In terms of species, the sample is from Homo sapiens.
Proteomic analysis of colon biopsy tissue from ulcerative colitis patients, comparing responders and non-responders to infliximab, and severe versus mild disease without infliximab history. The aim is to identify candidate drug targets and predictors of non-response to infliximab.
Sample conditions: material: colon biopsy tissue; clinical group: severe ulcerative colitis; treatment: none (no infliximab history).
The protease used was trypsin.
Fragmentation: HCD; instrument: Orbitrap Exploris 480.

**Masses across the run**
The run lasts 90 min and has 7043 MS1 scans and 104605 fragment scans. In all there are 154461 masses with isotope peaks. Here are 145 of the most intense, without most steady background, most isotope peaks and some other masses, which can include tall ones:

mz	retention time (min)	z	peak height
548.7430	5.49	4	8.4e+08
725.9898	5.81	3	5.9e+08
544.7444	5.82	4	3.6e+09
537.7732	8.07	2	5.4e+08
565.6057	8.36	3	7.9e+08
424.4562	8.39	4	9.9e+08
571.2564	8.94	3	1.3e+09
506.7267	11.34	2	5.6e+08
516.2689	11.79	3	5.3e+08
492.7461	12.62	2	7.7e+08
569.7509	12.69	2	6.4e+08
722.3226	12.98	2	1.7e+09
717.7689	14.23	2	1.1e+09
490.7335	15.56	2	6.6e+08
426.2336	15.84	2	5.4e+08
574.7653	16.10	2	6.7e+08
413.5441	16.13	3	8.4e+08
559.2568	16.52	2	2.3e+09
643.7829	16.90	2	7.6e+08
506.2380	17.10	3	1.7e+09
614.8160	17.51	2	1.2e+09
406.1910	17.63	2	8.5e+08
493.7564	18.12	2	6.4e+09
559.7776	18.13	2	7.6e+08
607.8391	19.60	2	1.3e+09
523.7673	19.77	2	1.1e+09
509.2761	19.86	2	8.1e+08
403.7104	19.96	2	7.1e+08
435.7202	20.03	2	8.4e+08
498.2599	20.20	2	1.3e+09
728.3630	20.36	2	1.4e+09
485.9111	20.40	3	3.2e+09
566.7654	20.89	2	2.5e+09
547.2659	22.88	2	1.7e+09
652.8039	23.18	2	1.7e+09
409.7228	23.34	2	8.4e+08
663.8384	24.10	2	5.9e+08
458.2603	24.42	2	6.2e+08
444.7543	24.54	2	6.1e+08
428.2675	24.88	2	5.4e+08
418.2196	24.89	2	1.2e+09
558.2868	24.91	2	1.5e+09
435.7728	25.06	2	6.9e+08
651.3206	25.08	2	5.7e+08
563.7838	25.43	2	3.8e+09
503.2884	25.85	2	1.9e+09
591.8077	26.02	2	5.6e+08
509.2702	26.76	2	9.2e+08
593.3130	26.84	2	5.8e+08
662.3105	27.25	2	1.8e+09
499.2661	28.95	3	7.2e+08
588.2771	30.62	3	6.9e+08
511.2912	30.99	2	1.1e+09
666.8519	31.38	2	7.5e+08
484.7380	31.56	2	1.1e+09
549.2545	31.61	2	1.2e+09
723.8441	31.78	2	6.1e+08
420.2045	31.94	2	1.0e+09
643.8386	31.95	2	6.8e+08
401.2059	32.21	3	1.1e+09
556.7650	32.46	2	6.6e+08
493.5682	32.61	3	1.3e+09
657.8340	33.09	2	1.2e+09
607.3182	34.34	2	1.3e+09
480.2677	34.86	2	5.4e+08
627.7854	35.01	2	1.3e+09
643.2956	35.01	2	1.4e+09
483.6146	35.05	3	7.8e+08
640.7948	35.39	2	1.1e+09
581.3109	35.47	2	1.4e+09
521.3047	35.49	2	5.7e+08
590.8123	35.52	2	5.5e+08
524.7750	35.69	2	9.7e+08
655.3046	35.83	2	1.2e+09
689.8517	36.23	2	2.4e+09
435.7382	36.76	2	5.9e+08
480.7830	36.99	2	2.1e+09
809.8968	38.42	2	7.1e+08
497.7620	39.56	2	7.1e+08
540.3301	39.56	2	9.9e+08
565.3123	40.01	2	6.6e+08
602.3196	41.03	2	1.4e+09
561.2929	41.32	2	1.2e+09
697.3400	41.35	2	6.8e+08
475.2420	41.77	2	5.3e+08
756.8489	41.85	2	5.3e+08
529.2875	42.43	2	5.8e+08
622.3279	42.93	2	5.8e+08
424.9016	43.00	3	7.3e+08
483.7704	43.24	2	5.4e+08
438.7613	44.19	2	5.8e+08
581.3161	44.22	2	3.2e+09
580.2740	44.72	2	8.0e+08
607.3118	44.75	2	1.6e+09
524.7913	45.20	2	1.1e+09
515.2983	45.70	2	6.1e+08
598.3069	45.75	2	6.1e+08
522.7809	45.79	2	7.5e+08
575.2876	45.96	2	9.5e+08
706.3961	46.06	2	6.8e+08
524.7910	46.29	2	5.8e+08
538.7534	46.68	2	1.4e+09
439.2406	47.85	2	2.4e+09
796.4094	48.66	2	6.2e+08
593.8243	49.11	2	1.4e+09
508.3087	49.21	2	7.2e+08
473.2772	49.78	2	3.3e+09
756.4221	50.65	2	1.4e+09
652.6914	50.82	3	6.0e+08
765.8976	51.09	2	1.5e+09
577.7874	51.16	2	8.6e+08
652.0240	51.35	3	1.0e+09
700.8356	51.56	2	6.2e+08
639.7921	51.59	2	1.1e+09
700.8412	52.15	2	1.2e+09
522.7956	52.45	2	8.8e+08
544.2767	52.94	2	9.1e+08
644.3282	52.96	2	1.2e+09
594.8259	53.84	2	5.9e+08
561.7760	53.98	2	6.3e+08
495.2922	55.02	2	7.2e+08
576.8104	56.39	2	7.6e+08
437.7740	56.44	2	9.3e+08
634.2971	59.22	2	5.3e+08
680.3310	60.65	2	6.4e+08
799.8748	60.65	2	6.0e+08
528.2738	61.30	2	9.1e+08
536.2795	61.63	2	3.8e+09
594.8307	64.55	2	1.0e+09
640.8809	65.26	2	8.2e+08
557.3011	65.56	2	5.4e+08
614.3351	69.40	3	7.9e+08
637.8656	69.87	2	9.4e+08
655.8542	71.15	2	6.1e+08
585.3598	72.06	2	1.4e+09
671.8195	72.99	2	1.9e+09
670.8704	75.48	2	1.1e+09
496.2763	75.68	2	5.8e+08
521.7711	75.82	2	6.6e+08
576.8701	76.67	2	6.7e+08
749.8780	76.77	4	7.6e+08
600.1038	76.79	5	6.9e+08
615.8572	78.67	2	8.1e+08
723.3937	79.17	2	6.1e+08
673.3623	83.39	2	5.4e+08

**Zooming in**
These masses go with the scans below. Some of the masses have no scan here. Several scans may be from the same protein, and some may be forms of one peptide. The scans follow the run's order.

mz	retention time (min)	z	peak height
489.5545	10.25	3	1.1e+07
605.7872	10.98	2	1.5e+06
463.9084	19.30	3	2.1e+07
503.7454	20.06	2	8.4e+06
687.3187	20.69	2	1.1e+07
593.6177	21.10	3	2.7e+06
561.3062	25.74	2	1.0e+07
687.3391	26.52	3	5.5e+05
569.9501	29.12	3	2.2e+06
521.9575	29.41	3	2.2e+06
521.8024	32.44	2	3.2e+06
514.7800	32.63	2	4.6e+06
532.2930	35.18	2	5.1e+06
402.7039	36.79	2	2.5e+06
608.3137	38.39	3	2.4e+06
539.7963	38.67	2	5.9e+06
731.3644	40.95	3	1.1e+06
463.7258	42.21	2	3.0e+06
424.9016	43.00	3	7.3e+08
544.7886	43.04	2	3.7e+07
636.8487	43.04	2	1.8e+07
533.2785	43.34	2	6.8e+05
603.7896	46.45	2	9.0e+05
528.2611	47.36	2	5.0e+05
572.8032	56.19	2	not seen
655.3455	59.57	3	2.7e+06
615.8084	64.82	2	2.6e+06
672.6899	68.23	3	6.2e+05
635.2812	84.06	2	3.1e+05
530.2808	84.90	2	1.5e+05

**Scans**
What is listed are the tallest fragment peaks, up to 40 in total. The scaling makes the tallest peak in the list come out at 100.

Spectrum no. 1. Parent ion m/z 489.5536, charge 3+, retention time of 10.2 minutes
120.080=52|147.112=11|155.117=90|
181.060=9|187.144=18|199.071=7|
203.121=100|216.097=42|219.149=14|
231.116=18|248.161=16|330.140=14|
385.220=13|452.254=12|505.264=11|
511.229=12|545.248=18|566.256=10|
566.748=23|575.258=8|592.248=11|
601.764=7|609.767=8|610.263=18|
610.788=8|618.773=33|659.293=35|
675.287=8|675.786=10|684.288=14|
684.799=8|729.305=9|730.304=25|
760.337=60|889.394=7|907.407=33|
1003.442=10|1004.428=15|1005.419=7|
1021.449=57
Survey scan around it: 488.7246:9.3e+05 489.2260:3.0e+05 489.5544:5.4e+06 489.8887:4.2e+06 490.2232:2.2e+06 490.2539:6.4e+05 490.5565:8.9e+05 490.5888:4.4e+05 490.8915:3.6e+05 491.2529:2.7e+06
Annotation:
y1 +K	147.11
y2 +T	248.16
y3 +H	385.22
y4 +C[Carbamidomethyl]	545.25
y5 +N	659.29
y6 +T	760.34
y7 +F	907.41
y8 +N	1021.45
y8^2	511.23
y9^2 +Q	575.26
y10^2 +S	618.77
y11^2 +M	684.29
b2 +VM	231.12
y7-H2O	889.39
y8-H2O	1003.44
y8-NH3	1004.43
y9-H2O^2	566.26
y9-NH3^2	566.75
y10-H2O^2	609.77
y11-H2O^2	675.29
y11-NH3^2	675.79
a2	203.12
int SQ	216.10
int SQN	330.14
immonium F	120.08
Putative peptide: VMSQNFTNC[Carbamidomethyl]HTK (99%)

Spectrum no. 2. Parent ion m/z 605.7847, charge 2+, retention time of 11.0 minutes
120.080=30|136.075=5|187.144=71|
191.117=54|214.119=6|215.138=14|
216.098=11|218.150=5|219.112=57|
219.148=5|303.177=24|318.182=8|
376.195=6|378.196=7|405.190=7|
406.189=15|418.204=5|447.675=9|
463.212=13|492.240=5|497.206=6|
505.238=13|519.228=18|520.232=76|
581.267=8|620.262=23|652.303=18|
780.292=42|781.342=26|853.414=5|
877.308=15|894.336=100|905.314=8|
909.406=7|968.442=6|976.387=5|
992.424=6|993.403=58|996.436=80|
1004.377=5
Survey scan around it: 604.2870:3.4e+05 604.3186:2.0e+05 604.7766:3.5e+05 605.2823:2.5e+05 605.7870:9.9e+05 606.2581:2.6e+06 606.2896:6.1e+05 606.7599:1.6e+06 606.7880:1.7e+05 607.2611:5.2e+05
Annotation:
y2 +QR	303.18
y3 +D	418.20
y4 +Y	581.27
y5 +A	652.30
y6 +E	781.34
y7 +Q	909.41
y8 +S	996.44
b2 +TI	215.14
a2	187.14
immonium Y	136.08
Putative peptide: TISQEAYDQR (99%)

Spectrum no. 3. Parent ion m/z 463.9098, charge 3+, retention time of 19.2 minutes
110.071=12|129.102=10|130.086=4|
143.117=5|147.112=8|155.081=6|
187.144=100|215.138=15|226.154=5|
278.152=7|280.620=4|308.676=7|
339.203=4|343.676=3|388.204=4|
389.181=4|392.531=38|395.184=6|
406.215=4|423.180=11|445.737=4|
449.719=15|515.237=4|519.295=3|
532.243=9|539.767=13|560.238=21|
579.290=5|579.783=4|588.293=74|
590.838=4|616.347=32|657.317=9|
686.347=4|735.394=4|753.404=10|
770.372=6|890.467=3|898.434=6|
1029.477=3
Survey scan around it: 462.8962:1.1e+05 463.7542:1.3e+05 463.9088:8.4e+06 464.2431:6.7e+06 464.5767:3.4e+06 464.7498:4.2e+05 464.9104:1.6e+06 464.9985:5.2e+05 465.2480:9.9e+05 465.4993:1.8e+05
Annotation:
y1 +K	147.11
y2 +M	278.15
y3 +Q	406.22
y4 +I	519.30
y5 +P	616.35
y5^2	308.68
y6 +H	753.40
y7 +H	890.47
y7^2	445.74
y9^2 +GM	539.77
y10^2 +P	588.29
y10^3	392.53
b2 +TL	215.14
y1-H2O	129.10
y1-NH3	130.09
y3-NH3	389.18
y10-NH3^2	579.78
a2	187.14
int PG	155.08
int PIQ	339.20
int PGMH	423.18
int PGMHH	560.24
immonium H	110.07
Putative peptide: TLPGMHHPIQMK (99%)

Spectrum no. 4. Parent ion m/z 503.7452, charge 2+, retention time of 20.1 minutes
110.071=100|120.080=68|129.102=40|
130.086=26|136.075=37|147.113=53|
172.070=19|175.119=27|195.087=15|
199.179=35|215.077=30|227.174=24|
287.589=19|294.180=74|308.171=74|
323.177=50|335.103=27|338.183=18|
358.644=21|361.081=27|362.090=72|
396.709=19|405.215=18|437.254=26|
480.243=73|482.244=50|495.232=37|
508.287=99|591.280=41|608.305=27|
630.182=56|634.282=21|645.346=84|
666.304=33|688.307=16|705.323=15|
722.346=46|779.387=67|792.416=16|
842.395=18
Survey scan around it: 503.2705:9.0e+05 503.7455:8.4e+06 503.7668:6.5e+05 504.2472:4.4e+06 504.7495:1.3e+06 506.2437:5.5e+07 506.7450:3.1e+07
Annotation:
y1 +R	175.12
y2 +Y	338.18
y3 +V	437.25
y4 +A	508.29
y5 +H	645.35
y5^2	323.18
y6 +F	792.42
y6^2	396.71
b2 +[Carbamyl]-GN	215.08
parent-NH3^2	495.23
int HAV	308.17
immonium H	110.07
immonium F	120.08
immonium Y	136.08
Putative peptide: [Carbamyl]-GNFHAVYR (85%)

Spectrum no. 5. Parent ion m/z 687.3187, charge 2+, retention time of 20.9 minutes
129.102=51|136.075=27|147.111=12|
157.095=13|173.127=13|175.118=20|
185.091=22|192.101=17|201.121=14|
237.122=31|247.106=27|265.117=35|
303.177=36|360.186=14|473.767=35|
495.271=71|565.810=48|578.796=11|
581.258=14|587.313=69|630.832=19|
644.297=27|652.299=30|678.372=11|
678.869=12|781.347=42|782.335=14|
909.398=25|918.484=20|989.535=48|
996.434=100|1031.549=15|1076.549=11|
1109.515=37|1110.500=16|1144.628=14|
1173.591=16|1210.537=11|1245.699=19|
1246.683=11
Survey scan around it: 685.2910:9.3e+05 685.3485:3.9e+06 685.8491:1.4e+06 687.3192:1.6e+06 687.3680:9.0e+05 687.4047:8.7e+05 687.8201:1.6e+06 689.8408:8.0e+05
Relative to scan 2, this peptide measures about 163.07 Da heavier. Shared peaks include that scan's y2, y4, y5, y6, y7 and y8.
Annotation:
y1 +R	175.12
y2 +Q	303.18
y4 +YD	581.26
y5 +A	652.30
y6 +E	781.35
y7 +Q	909.40
y8 +S	996.43
y9 +I	1109.52
b2 +YT	265.12
b2-H2O	247.11
b3-H2O	360.19
a2	237.12
int IS-CO	173.13
int IS	201.12
immonium Y	136.08
Putative peptide: YTISQEAYDQR (99%)

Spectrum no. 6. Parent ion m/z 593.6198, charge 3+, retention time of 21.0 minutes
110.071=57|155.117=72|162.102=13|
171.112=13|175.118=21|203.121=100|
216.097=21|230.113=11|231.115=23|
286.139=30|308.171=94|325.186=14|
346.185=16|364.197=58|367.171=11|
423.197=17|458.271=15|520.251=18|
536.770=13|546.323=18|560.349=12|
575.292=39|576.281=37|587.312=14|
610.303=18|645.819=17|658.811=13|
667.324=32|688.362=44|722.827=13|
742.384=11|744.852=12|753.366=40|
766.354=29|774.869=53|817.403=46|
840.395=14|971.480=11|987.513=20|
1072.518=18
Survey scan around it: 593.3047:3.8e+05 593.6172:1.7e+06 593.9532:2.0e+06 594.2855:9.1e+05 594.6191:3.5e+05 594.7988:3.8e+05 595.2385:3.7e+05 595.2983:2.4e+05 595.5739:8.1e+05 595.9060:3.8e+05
Compared with scan 1, this peptide measures about 312.20 Da heavier. Recurring here: that scan's b2. Shifted by that mass, divided by the ion's charge: that scan's y2 to 560.35 (y4 here), y5 to 971.48 (y7 here), y6 to 1072.52 (y8 here), y8^2 to 667.32 (y10^2 here), y10^2 to 774.87 (y12^2 here).
Annotation:
y1 +R	175.12
y4 +TK[Carbamyl]I	560.35
y7 +NC[Carbamidomethyl]H	971.48
y8 +T	1072.52
y8^2	536.77
y9^2 +F	610.30
y10^2 +N	667.32
y12^2 +SQ	774.87
y13^2 +M	840.40
b2 +VM	231.12
y10-NH3^2	658.81
y12-NH3^2	766.35
a2	203.12
immonium H	110.07
Putative peptide: VMSQNFTNC[Carbamidomethyl]HTK[Carbamyl]IR (80%)

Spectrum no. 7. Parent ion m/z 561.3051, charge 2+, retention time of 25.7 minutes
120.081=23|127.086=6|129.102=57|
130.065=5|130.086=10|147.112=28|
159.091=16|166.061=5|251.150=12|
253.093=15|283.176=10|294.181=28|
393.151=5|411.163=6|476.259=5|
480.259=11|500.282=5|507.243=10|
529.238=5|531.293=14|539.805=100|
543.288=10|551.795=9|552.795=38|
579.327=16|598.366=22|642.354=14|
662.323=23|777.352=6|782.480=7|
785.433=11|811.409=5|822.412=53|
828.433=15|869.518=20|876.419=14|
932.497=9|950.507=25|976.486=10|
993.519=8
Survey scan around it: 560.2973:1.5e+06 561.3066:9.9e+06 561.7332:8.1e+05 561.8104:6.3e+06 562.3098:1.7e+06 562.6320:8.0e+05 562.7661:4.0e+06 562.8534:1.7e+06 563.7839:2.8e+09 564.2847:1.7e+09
Annotation:
y1 +K	147.11
y2 +F	294.18
y3 +W	480.26
y4 +V	579.33
y7 +GAD	822.41
y8 +K	950.51
b5	543.29
b6 +V	642.35
b7 +W	828.43
y1-H2O	129.10
y1-NH3	130.09
y8-H2O	932.50
b2-NH3	283.18
b7-NH3	811.41
parent-NH3^2	552.80
immonium F	120.08
immonium W	159.09
Putative peptide: K[Carbamyl]KGADVWFK (55%); alternatively KK[Carbamyl]GADVWFK (25%); alternatively [Carbamyl]-KKGADVWFK (10%)

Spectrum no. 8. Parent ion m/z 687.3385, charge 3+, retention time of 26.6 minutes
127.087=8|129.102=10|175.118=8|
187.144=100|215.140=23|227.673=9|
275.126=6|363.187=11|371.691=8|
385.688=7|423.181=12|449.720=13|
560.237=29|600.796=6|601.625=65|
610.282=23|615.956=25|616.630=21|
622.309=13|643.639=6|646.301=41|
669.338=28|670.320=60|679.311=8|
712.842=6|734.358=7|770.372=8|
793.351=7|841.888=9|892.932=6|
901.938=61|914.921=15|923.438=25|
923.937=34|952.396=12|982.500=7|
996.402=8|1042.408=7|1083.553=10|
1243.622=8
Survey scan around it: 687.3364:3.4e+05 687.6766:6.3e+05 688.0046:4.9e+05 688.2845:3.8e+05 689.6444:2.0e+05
Annotation:
y3 +SEK	363.19
y5^2 +AD	275.13
y6 +P	646.30
y16^2	923.44
b2 +TL	215.14
b11	1243.62
b11^2	622.31
b16^2	892.93
y1-H2O	129.10
y16-NH3^2	914.92
a2	187.14
int PGMH	423.18
int PGMHH	560.24
y16^2 iso1	923.94
Putative peptide: TLPGMHHPIQMK[Carbamyl]PADSEK (35%)

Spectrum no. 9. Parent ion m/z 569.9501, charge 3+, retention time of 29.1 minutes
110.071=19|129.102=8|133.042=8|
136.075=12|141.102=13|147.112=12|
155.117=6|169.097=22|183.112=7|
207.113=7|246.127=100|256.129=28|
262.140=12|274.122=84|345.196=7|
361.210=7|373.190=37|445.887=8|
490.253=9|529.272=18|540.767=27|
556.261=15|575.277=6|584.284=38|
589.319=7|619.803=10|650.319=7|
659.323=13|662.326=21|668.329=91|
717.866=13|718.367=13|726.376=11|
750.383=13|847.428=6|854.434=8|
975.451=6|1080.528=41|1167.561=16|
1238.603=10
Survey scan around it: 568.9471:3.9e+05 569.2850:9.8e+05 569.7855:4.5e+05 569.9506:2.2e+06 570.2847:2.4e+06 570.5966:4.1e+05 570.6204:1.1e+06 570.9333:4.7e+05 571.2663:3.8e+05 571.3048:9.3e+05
Annotation:
y1 +K	147.11
y2 +D	262.14
y3 +V	361.21
y4 +E	490.25
y5 +V	589.32
y6 +H	726.38
y7 +Q	854.43
y9 +PE	1080.53
y9^2	540.77
y10 +S	1167.56
y10^2	584.28
y11 +A	1238.60
y11^2	619.80
y12^2 +P	668.33
y12^3	445.89
y13^2 +V	717.87
b2 +C[Carbamidomethyl]L	274.12
b3 +V	373.19
y1-H2O	129.10
y10-H2O^2	575.28
y12-H2O^2	659.32
a1	133.04
a2	246.13
a3	345.20
int PA-CO	141.10
int PA	169.10
int PAS	256.13
immonium H	110.07
y13^2 iso1	718.37
Putative peptide: C[Carbamidomethyl]LVPASPEQHVEVDK (99%)

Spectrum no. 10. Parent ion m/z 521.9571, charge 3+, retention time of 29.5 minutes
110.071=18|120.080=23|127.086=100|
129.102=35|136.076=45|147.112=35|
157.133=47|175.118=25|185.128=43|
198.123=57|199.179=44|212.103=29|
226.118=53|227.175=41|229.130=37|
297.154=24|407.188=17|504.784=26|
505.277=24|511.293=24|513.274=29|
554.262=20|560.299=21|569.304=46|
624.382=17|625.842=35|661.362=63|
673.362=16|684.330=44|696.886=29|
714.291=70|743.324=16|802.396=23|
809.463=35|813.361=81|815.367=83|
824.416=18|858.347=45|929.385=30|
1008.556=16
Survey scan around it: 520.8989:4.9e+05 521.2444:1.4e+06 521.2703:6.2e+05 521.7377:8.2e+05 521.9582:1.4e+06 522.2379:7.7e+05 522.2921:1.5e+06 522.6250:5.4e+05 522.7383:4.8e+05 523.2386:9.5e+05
Annotation:
y1 +K	147.11
y4 +HNI	511.29
y5 +L	624.38
y7 +NA	809.46
y9 +AQ	1008.56
y9^2	504.78
y10^2 +E	569.30
y11^2 +L	625.84
y12^2 +A	661.36
y13^2 +A	696.89
y1-H2O	129.10
y10-H2O^2	560.30
b2-NH3	226.12
b3-NH3	297.15
immonium H	110.07
Putative peptide: K[Carbamyl]AALEAQNALHNIK (85%)

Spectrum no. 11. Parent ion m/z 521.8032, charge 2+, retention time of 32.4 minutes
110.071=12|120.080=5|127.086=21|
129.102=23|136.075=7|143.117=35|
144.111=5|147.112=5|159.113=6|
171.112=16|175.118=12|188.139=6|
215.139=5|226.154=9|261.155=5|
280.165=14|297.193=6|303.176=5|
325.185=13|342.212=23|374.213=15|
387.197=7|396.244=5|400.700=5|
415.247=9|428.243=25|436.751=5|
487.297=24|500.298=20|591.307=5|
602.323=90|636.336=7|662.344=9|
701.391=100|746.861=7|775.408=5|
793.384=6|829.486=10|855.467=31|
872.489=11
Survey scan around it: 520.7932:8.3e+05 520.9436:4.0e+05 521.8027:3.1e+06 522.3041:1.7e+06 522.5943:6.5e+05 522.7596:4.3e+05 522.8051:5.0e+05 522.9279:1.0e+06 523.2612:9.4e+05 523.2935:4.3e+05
Annotation:
y1 +R	175.12
y2 +Q	303.18
y3 +A	374.21
y4 +L	487.30
y5 +D	602.32
y6 +V	701.39
y7 +K[Carbamyl]	872.49
y7^2	436.75
b2 +GL	171.11
b3 +K[Carbamyl]	342.21
y7-NH3	855.47
b3-NH3	325.19
a2	143.12
Putative peptide: GLK[Carbamyl]VDLAQR (90%)

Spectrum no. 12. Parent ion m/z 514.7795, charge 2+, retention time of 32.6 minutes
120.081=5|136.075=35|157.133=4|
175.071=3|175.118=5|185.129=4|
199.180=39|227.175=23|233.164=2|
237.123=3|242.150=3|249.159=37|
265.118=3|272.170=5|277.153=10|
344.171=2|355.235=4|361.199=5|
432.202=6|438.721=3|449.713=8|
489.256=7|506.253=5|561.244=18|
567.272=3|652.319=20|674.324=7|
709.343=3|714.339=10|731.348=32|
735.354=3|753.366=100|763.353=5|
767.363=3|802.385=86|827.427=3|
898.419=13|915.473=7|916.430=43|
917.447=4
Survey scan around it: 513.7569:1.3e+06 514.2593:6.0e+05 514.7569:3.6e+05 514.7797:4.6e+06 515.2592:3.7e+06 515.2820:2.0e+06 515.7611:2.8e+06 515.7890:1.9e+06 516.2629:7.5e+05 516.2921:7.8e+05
Annotation:
y1 +R	175.12
y2 +P	272.17
y3 +C[Carbamidomethyl]	432.20
y4 +E	561.24
y5 +I	674.32
y6 +G	731.35
y7 +A	802.39
y8 +L	915.47
b2 +LL	227.18
b4 +AG	355.24
a2	199.18
int LA-CO	157.13
int LA	185.13
int LAG	242.15
Putative peptide: LLAGIEC[Carbamidomethyl]PR (99%)

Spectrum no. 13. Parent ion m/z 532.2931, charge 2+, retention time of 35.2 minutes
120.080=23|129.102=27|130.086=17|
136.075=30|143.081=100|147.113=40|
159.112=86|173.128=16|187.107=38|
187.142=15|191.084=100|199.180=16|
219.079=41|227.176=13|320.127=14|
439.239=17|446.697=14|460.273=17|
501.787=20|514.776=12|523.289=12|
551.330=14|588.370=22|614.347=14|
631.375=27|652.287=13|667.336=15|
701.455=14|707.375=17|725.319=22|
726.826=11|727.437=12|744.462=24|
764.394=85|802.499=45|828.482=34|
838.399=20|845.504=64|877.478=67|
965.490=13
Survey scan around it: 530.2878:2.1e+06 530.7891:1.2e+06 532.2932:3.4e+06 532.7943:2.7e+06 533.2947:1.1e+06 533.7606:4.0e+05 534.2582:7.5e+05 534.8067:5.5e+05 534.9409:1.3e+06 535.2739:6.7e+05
Annotation:
y1 +K	147.11
y4 +EAI	460.27
y5 +K[Carbamyl]	631.38
y6 +L	744.46
y7 +T	845.50
b2 +SM	219.08
b3 +T	320.13
y1-H2O	129.10
y1-NH3	130.09
y5-NH3	614.35
y6-NH3	727.44
y7-NH3	828.48
a2	191.08
parent-H2O^2	523.29
Putative peptide: SMTLK[Carbamyl]EAIK (90%)

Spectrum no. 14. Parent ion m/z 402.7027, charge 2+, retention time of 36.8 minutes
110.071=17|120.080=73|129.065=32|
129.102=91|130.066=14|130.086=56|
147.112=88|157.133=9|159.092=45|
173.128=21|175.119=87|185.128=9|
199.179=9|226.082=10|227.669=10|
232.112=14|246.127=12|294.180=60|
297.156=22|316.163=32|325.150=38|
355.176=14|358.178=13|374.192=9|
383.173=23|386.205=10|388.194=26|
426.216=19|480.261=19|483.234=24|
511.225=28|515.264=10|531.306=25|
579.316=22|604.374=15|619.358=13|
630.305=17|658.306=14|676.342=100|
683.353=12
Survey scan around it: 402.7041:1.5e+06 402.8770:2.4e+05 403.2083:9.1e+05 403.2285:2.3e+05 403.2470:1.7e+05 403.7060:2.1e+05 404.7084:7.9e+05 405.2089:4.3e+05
Annotation:
y1 +K	147.11
y2 +F	294.18
y3 +W	480.26
y5 +D[Dehydrated]V	676.34
y6^2 +A	374.19
b2 +GA	129.07
b3 +D[Dehydrated]	226.08
b4 +V	325.15
b5 +W	511.23
b6 +F	658.31
y1-H2O	129.10
y1-NH3	130.09
a4	297.16
a5	483.23
a6	630.31
int D[Dehydrated]VW	383.17
immonium F	120.08
immonium W	159.09
Putative peptide: GAD[Dehydrated]VWFK (90%)

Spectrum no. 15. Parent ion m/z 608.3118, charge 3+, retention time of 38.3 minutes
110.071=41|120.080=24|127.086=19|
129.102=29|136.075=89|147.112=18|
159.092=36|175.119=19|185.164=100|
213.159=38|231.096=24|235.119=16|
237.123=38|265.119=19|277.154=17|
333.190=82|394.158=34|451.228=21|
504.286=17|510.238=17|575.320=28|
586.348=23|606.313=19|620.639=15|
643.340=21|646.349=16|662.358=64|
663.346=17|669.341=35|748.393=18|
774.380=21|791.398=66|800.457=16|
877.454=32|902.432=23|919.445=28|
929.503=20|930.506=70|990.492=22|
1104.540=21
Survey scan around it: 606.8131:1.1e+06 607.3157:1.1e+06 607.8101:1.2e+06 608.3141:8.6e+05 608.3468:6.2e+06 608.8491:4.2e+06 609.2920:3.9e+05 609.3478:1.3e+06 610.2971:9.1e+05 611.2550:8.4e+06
Annotation:
y1 +R	175.12
y3 +SA	333.19
y4 +K[Carbamyl]	504.29
y5 +A	575.32
y6 +S	662.36
y7 +E	791.40
y8 +Q	919.45
y9 +A	990.49
y10 +N	1104.54
b2 +VI	213.16
b5 +TEY	606.31
y7-NH3	774.38
y8-NH3	902.43
y8-H2O^2	451.23
a2	185.16
int TE	231.10
int YL	277.15
int TEY	394.16
immonium Y	136.08
Putative peptide: VITEYLNAQESAK[Carbamyl]SAR (90%)

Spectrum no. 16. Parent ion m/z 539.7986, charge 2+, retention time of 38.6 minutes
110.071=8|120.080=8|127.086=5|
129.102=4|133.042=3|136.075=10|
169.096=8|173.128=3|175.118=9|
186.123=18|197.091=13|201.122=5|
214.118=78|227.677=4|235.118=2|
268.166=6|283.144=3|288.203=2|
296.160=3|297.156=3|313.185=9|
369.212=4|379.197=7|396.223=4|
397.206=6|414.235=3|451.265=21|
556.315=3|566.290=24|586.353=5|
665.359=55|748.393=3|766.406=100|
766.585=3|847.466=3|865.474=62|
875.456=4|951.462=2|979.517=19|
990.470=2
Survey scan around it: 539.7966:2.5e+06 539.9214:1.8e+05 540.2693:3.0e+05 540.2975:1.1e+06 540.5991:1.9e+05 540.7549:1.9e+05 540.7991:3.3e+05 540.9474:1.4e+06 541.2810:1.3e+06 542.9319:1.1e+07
Annotation:
y1 +R	175.12
y2 +I	288.20
y3 +Y	451.27
y4 +D	566.29
y5 +V	665.36
y6 +T	766.41
y7 +V	865.47
y8 +N	979.52
b2 +VN	214.12
b3 +V	313.19
b4 +T	414.24
y6-H2O	748.39
y7-H2O	847.47
b2-NH3	197.09
b3-NH3	296.16
b4-H2O	396.22
b4-NH3	397.21
a2	186.12
int VT-CO	173.13
int VT	201.12
immonium Y	136.08
Putative peptide: VNVTVDYIR (99%)

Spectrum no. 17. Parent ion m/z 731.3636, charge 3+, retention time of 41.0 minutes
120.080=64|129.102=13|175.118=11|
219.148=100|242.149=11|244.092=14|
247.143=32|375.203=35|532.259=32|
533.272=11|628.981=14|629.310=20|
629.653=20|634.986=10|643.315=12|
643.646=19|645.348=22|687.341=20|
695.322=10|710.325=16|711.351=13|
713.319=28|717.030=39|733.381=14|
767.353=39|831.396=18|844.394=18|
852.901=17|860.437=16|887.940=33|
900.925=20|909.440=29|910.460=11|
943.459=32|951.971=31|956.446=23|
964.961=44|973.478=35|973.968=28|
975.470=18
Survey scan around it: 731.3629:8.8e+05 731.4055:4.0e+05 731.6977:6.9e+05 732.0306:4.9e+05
Annotation:
y1 +R	175.12
y4 +GNW	532.26
y5 +L	645.35
y7 +QS	860.44
y8 +D	975.47
y12^2	710.33
y13^2 +N	767.35
y14^2 +K[Carbamyl]	852.90
y15^2 +L	909.44
y16^2 +Q	973.48
b2 +FV	247.14
b3 +Q	375.20
y14-NH3^2	844.39
y15-NH3^2	900.93
y16-NH3^2	964.96
a2	219.15
int QL	242.15
int DQ	244.09
immonium F	120.08
Putative peptide: FVQLK[Carbamyl]NNSDKDQSLGNWR (90%)

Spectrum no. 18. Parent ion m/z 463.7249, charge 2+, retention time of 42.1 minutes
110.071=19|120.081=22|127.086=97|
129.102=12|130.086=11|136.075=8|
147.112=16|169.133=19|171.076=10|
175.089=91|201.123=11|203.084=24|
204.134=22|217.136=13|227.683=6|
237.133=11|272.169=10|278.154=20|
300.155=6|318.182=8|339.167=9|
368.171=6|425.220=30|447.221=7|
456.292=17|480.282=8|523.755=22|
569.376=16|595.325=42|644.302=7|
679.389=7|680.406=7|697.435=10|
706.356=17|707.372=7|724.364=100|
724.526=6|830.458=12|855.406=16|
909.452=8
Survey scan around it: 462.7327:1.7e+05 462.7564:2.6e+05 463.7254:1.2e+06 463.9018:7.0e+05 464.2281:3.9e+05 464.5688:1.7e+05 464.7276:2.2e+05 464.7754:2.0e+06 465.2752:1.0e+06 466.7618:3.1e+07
Annotation:
y1 +K	147.11
y2 +M	278.15
y3 +F	425.22
y5 +GI	595.33
y6 +E	724.36
y7 +M	855.41
b2 +AM	203.08
y1-H2O	129.10
y1-NH3	130.09
y6-H2O	706.36
a2	175.09
int EGI	300.16
int GIF	318.18
int EGIF	447.22
immonium F	120.08
Putative peptide: AMEGIFMK (99%)

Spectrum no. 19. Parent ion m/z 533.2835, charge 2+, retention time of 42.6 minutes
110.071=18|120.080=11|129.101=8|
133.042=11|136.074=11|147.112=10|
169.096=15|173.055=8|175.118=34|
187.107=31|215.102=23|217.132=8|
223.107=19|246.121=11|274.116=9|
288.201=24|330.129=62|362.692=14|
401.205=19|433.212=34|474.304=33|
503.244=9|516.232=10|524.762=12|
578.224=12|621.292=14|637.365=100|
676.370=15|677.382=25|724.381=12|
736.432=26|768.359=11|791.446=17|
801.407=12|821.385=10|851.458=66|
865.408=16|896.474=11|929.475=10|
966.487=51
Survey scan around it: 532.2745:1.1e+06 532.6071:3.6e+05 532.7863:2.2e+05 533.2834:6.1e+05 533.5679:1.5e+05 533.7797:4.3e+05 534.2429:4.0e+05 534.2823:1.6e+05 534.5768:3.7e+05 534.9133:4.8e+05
Annotation:
y1 +R	175.12
y2 +L	288.20
y4 +SV	474.30
y5 +Y	637.37
y6 +V	736.43
y7 +D	851.46
y8 +D	966.49
b2 +VD	215.10
b3 +D	330.13
a2	187.11
parent-NH3^2	524.76
immonium Y	136.07
Putative peptide: VDDVYSVLR (99%)

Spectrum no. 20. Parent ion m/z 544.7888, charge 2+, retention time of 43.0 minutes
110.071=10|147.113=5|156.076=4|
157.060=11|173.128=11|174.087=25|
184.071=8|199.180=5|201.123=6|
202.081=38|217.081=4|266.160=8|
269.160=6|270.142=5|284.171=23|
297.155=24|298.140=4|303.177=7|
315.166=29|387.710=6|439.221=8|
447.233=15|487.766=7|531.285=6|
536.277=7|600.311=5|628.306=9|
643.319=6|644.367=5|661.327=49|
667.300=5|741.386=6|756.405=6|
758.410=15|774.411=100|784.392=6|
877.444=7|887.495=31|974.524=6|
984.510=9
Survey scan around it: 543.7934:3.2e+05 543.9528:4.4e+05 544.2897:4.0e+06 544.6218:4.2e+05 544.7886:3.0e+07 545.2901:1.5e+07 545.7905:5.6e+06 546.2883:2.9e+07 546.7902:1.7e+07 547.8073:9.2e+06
Annotation:
y1 +K	147.11
y2 +H	284.17
y3 +Y	447.23
y5 +DV	661.33
y6 +I	774.41
y6^2	387.71
y7 +I	887.50
y8 +S	974.52
y8^2	487.77
b2 +NS	202.08
b3 +I	315.17
y2-H2O	266.16
y5-H2O	643.32
y6-H2O	756.41
b2-H2O	184.07
b3-H2O	297.16
b3-NH3	298.14
a2	174.09
parent-NH3^2	536.28
int SI-CO	173.13
int SI	201.12
immonium H	110.07
Putative peptide: NSIIDVYHK (99%)

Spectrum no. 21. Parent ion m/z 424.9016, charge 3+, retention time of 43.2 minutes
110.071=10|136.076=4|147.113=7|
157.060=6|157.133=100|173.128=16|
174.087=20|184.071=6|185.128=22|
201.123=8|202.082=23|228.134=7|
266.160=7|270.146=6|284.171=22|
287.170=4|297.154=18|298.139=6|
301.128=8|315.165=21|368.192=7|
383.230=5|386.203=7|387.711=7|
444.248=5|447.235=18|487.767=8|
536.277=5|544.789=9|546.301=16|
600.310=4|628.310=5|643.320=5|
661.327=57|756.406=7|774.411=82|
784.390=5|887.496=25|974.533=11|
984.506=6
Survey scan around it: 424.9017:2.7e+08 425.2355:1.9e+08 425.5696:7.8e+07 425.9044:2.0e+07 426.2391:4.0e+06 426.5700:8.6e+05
Compared with scan 20, this peptide measures about 184.12 Da heavier. Shared peaks include scan 20's y2, y3, y5, y6, y6^2, y7, y8 and y8^2. Shifted by that mass: scan 20's b2 to 386.20 (b4 here).
Annotation:
y1 +K	147.11
y2 +H	284.17
y3 +Y	447.24
y4 +V	546.30
y5 +D	661.33
y6 +I	774.41
y6^2	387.71
y7 +I	887.50
y7^2	444.25
y8 +S	974.53
y8^2	487.77
y9^2 +N	544.79
b2 +AL	185.13
b4 +NS	386.20
y2-H2O	266.16
y5-H2O	643.32
y6-H2O	756.41
y9-NH3^2	536.28
b4-H2O	368.19
a2	157.13
int SI-CO	173.13
int NS-CO	174.09
int NS-H2O	184.07
int SI	201.12
int NS	202.08
int LN	228.13
int LNS-H2O	297.15
int YH	301.13
int LNS	315.17
immonium H	110.07
immonium Y	136.08
Putative peptide: ALNSIIDVYHK (99%)

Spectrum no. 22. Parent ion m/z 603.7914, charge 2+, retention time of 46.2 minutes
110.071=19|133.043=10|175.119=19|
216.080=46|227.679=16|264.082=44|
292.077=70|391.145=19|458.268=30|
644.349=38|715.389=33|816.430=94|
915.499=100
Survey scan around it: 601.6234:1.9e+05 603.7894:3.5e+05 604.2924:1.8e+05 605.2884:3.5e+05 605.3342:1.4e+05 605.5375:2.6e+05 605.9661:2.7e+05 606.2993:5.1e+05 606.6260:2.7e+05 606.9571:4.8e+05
Annotation:
y1 +R	175.12
y4 +SPV	458.27
y5 +W	644.35
y6 +A	715.39
y7 +T	816.43
y8 +V	915.50
b2 +C[Carbamidomethyl]M	292.08
b3 +V	391.15
a1	133.04
a2	264.08
Putative peptide: C[Carbamidomethyl]MVTAWSPVR (99%)

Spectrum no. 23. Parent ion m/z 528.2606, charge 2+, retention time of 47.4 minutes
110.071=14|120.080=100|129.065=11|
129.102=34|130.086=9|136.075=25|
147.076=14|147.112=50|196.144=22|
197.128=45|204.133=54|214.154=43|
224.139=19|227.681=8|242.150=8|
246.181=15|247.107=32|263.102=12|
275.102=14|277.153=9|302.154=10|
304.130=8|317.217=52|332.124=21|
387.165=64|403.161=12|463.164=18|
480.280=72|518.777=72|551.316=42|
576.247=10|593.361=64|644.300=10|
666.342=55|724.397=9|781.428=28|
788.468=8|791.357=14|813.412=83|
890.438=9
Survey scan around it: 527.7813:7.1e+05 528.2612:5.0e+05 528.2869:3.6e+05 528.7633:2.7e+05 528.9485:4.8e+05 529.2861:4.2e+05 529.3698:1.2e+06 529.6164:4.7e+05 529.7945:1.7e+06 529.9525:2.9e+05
Annotation:
y1 +K	147.11
y2 +G	204.13
y3 +L	317.22
y4 +Y	480.28
y5 +I	593.36
y6 +M	724.40
y7 +G	781.43
b2 +[Glu->pyro-Glu]-EY	275.10
b3 +G	332.12
b4 +M	463.16
b5 +I	576.25
y1-H2O	129.10
y1-NH3	130.09
a2	247.11
a3	304.13
int GMI	302.15
immonium Y	136.08
Putative peptide: [Glu->pyro-Glu]-EYGMIYLGK (40%)

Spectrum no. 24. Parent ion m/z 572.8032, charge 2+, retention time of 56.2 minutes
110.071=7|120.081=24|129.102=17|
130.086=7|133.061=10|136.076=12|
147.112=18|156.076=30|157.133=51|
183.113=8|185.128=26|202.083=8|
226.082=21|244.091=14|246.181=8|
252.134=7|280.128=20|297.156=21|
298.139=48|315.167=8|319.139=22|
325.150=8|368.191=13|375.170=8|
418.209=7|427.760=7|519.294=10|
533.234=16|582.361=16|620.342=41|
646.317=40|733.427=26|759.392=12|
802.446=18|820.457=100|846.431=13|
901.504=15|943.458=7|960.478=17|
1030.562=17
Compared with scan 21, the neutral mass is about 128.09 Da lighter. Shared peaks include that scan's b2. Moved by the same mass: scan 21's y2 to 156.08 (y1 here), y3 to 319.14 (y2 here), y4 to 418.21 (y3 here), y5 to 533.23 (y4 here), y6 to 646.32 (y5 here).
Annotation:
y1 +H	156.08
y2 +Y	319.14
y3 +V	418.21
y4 +D	533.23
y5 +I	646.32
y6 +I	759.39
y7 +S	846.43
y8 +N	960.48
b2 +AL	185.13
y8-NH3	943.46
b4-H2O	368.19
a2	157.13
int LNS-H2O	297.16
int LNS	315.17
immonium H	110.07
immonium Y	136.08
Putative peptide: ALNSIIDVYH (99%)

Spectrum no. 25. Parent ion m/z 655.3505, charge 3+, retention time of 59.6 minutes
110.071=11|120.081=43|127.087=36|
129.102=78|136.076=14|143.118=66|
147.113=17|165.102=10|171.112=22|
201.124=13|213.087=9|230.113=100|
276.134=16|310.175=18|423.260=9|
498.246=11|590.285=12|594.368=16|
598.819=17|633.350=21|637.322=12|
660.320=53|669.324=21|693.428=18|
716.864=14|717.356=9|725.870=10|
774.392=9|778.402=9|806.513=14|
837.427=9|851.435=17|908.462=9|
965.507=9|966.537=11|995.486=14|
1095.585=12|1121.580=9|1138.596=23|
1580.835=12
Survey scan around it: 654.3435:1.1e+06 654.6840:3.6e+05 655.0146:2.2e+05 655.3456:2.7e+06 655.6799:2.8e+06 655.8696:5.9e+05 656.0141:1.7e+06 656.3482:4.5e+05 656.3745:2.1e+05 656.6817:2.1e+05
Annotation: nothing assigned
Putative peptide: unassigned

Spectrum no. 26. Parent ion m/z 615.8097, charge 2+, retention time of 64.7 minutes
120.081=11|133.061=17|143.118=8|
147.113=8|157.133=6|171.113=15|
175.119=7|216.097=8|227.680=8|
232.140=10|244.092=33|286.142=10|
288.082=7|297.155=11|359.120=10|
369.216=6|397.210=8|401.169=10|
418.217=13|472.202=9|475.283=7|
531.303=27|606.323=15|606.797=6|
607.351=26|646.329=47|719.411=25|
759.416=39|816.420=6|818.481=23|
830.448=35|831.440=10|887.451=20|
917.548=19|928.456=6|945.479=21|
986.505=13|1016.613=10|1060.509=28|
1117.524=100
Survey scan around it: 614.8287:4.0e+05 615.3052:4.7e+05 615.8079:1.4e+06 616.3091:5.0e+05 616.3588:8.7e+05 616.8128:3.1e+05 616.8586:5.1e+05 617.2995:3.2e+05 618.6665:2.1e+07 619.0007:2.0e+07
Annotation:
y1 +R	175.12
y6	759.42
y7 +A	830.45
y8 +D	945.48
y9 +D	1060.51
b2 +GI	171.11
b3 +D	286.14
b4 +D	401.17
b5 +A	472.20
y8-NH3	928.46
a2	143.12
parent-H2O^2	606.80
Putative peptide: GIDDAEWVVAR (98%)

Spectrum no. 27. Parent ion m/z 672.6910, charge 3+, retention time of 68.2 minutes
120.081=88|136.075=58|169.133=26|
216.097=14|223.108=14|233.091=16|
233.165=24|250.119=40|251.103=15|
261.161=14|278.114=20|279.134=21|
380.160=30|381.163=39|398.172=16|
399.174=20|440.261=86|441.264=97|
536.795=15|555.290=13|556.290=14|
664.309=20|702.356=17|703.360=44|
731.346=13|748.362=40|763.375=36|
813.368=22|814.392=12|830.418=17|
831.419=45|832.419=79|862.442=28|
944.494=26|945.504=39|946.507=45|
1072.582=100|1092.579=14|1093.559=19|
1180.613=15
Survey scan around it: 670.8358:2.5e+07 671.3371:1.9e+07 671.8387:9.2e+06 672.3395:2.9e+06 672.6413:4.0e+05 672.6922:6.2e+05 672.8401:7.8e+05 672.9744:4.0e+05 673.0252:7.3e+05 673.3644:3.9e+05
Annotation:
y5	664.31
y6 +V	763.38
y7 +V	862.44
y9 +PL	1072.58
y9^2	536.80
b2 +FI	261.16
b7	748.36
a2	233.17
immonium F	120.08
Putative peptide: FIQSSGQPVPLVVESC[Carbamidomethyl]IR (90%)

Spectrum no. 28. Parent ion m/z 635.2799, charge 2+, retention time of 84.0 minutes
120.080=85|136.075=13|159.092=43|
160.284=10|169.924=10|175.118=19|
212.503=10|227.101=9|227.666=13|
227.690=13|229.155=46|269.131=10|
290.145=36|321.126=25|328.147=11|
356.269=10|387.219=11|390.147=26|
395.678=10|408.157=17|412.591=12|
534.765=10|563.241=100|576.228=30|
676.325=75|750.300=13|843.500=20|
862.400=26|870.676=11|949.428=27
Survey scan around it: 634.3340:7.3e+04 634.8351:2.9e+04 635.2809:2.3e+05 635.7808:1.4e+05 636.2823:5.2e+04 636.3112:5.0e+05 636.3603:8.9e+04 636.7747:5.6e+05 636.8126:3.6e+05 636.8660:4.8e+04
Annotation:
y1 +R	175.12
y2 +D	290.15
y5 +GTD	563.24
y6 +L	676.33
y7 +W	862.40
y8 +S	949.43
b2 +[Acetyl]-MF	321.13
b3 +S	408.16
b3-H2O	390.15
b4-H2O	576.23
immonium F	120.08
immonium W	159.09
Putative peptide: [Acetyl]-MFSWLGTDDR (99%)

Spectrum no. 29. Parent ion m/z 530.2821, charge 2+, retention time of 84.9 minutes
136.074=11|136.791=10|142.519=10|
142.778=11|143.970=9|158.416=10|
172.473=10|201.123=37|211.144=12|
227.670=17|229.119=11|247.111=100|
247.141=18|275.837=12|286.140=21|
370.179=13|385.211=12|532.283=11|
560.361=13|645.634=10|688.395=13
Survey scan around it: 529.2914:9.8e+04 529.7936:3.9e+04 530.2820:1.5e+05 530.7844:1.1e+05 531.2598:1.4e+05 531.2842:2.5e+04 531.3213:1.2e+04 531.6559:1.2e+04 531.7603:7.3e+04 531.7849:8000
Annotation:
y2 +PM	247.11
b2 +DL	229.12
b3 +G	286.14
b4 +V	385.21
b5 +F	532.28
a2	201.12
int IP	211.14
Putative peptide: DLGVFIPAPM (99%)

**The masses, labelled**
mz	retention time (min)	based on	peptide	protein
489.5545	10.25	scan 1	VMSQNFTNC[Carbamidomethyl]HTK	G3BP1
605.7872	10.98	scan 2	TISQEAYDQR	TBCB
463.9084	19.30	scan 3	TLPGMHHPIQMK	CELF2
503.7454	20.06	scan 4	[Carbamyl]-GNFHAVYR	S100A8
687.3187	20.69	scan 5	YTISQEAYDQR	TBCB
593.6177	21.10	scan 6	VMSQNFTNC[Carbamidomethyl]HTK[Carbamyl]IR (uncertain)	G3BP1, if the peptide is right
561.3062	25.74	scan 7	K[Carbamyl]KGADVWFK (site uncertain)	S100A8
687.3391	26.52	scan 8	TLPGMHHPIQMK[Carbamyl]PADSEK (only a guess)	CELF2, if the peptide is right
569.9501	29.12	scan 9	C[Carbamidomethyl]LVPASPEQHVEVDK	ARHGAP4
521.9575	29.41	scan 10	K[Carbamyl]AALEAQNALHNIK	CELF2
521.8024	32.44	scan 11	GLK[Carbamyl]VDLAQR	HNRNPUL2
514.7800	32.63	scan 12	LLAGIEC[Carbamidomethyl]PR	SND1
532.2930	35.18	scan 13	SMTLK[Carbamyl]EAIK	PSMA5
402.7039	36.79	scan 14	GAD[Dehydrated]VWFK	S100A8
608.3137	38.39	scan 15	VITEYLNAQESAK[Carbamyl]SAR	SND1
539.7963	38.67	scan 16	VNVTVDYIR	SND1
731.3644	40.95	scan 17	FVQLK[Carbamyl]NNSDKDQSLGNWR	LMNB2
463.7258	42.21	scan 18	AMEGIFMK	SDF2
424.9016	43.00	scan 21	ALNSIIDVYHK	S100A8
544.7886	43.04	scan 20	NSIIDVYHK	S100A8
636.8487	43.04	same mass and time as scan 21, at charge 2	ALNSIIDVYHK	S100A8
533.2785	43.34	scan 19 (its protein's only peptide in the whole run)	VDDVYSVLR	CTDSP1 (rests on one peptide)
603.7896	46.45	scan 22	C[Carbamidomethyl]MVTAWSPVR	PTGFRN
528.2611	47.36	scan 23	[Glu->pyro-Glu]-EYGMIYLGK (only a guess)	SND1, if the peptide is right
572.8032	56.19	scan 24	ALNSIIDVYH	S100A8
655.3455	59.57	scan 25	no label	-
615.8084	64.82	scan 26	GIDDAEWVVAR	EHD3
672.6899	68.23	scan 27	FIQSSGQPVPLVVESC[Carbamidomethyl]IR	ARHGAP4
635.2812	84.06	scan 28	[Acetyl]-MFSWLGTDDR	EHD3
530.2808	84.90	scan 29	DLGVFIPAPM	EIF4G2

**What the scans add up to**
- Scans 2 and 5: 2 peptides of Tubulin-folding cofactor B (TBCB, Q99426). These scans cover residues 107-117 of its 244 residues.
- Scans 3 and 10: 2 peptides of CUGBP Elav-like family member 2 (CELF2, O95319). These scans cover residues 94-119 of its 508 residues. Scan 8 may belong here too.
- Scans 4, 7, 14, 20, 21 and 24: 6 peptides of Protein S100-A8 (S100A8, P05109). These scans cover residues 8-18, 24-31 and 48-56 of its 93 residues.
- Scans 9 and 27: 2 peptides of Rho GTPase-activating protein 4 (ARHGAP4, P98171). These scans cover residues 512-529 and 855-869 of its 946 residues.
- Scans 12, 15 and 16: 3 peptides of Staphylococcal nuclease domain-containing protein 1 (SND1, Q7KZF4). These scans cover residues 415-423, 554-562 and 874-889 of its 910 residues. Scan 23 may belong here too.
- Scans 26 and 28: 2 peptides of EH domain-containing protein 3 (EHD3, Q9NZN3). These scans cover residues 1-10 and 433-443 of its 535 residues.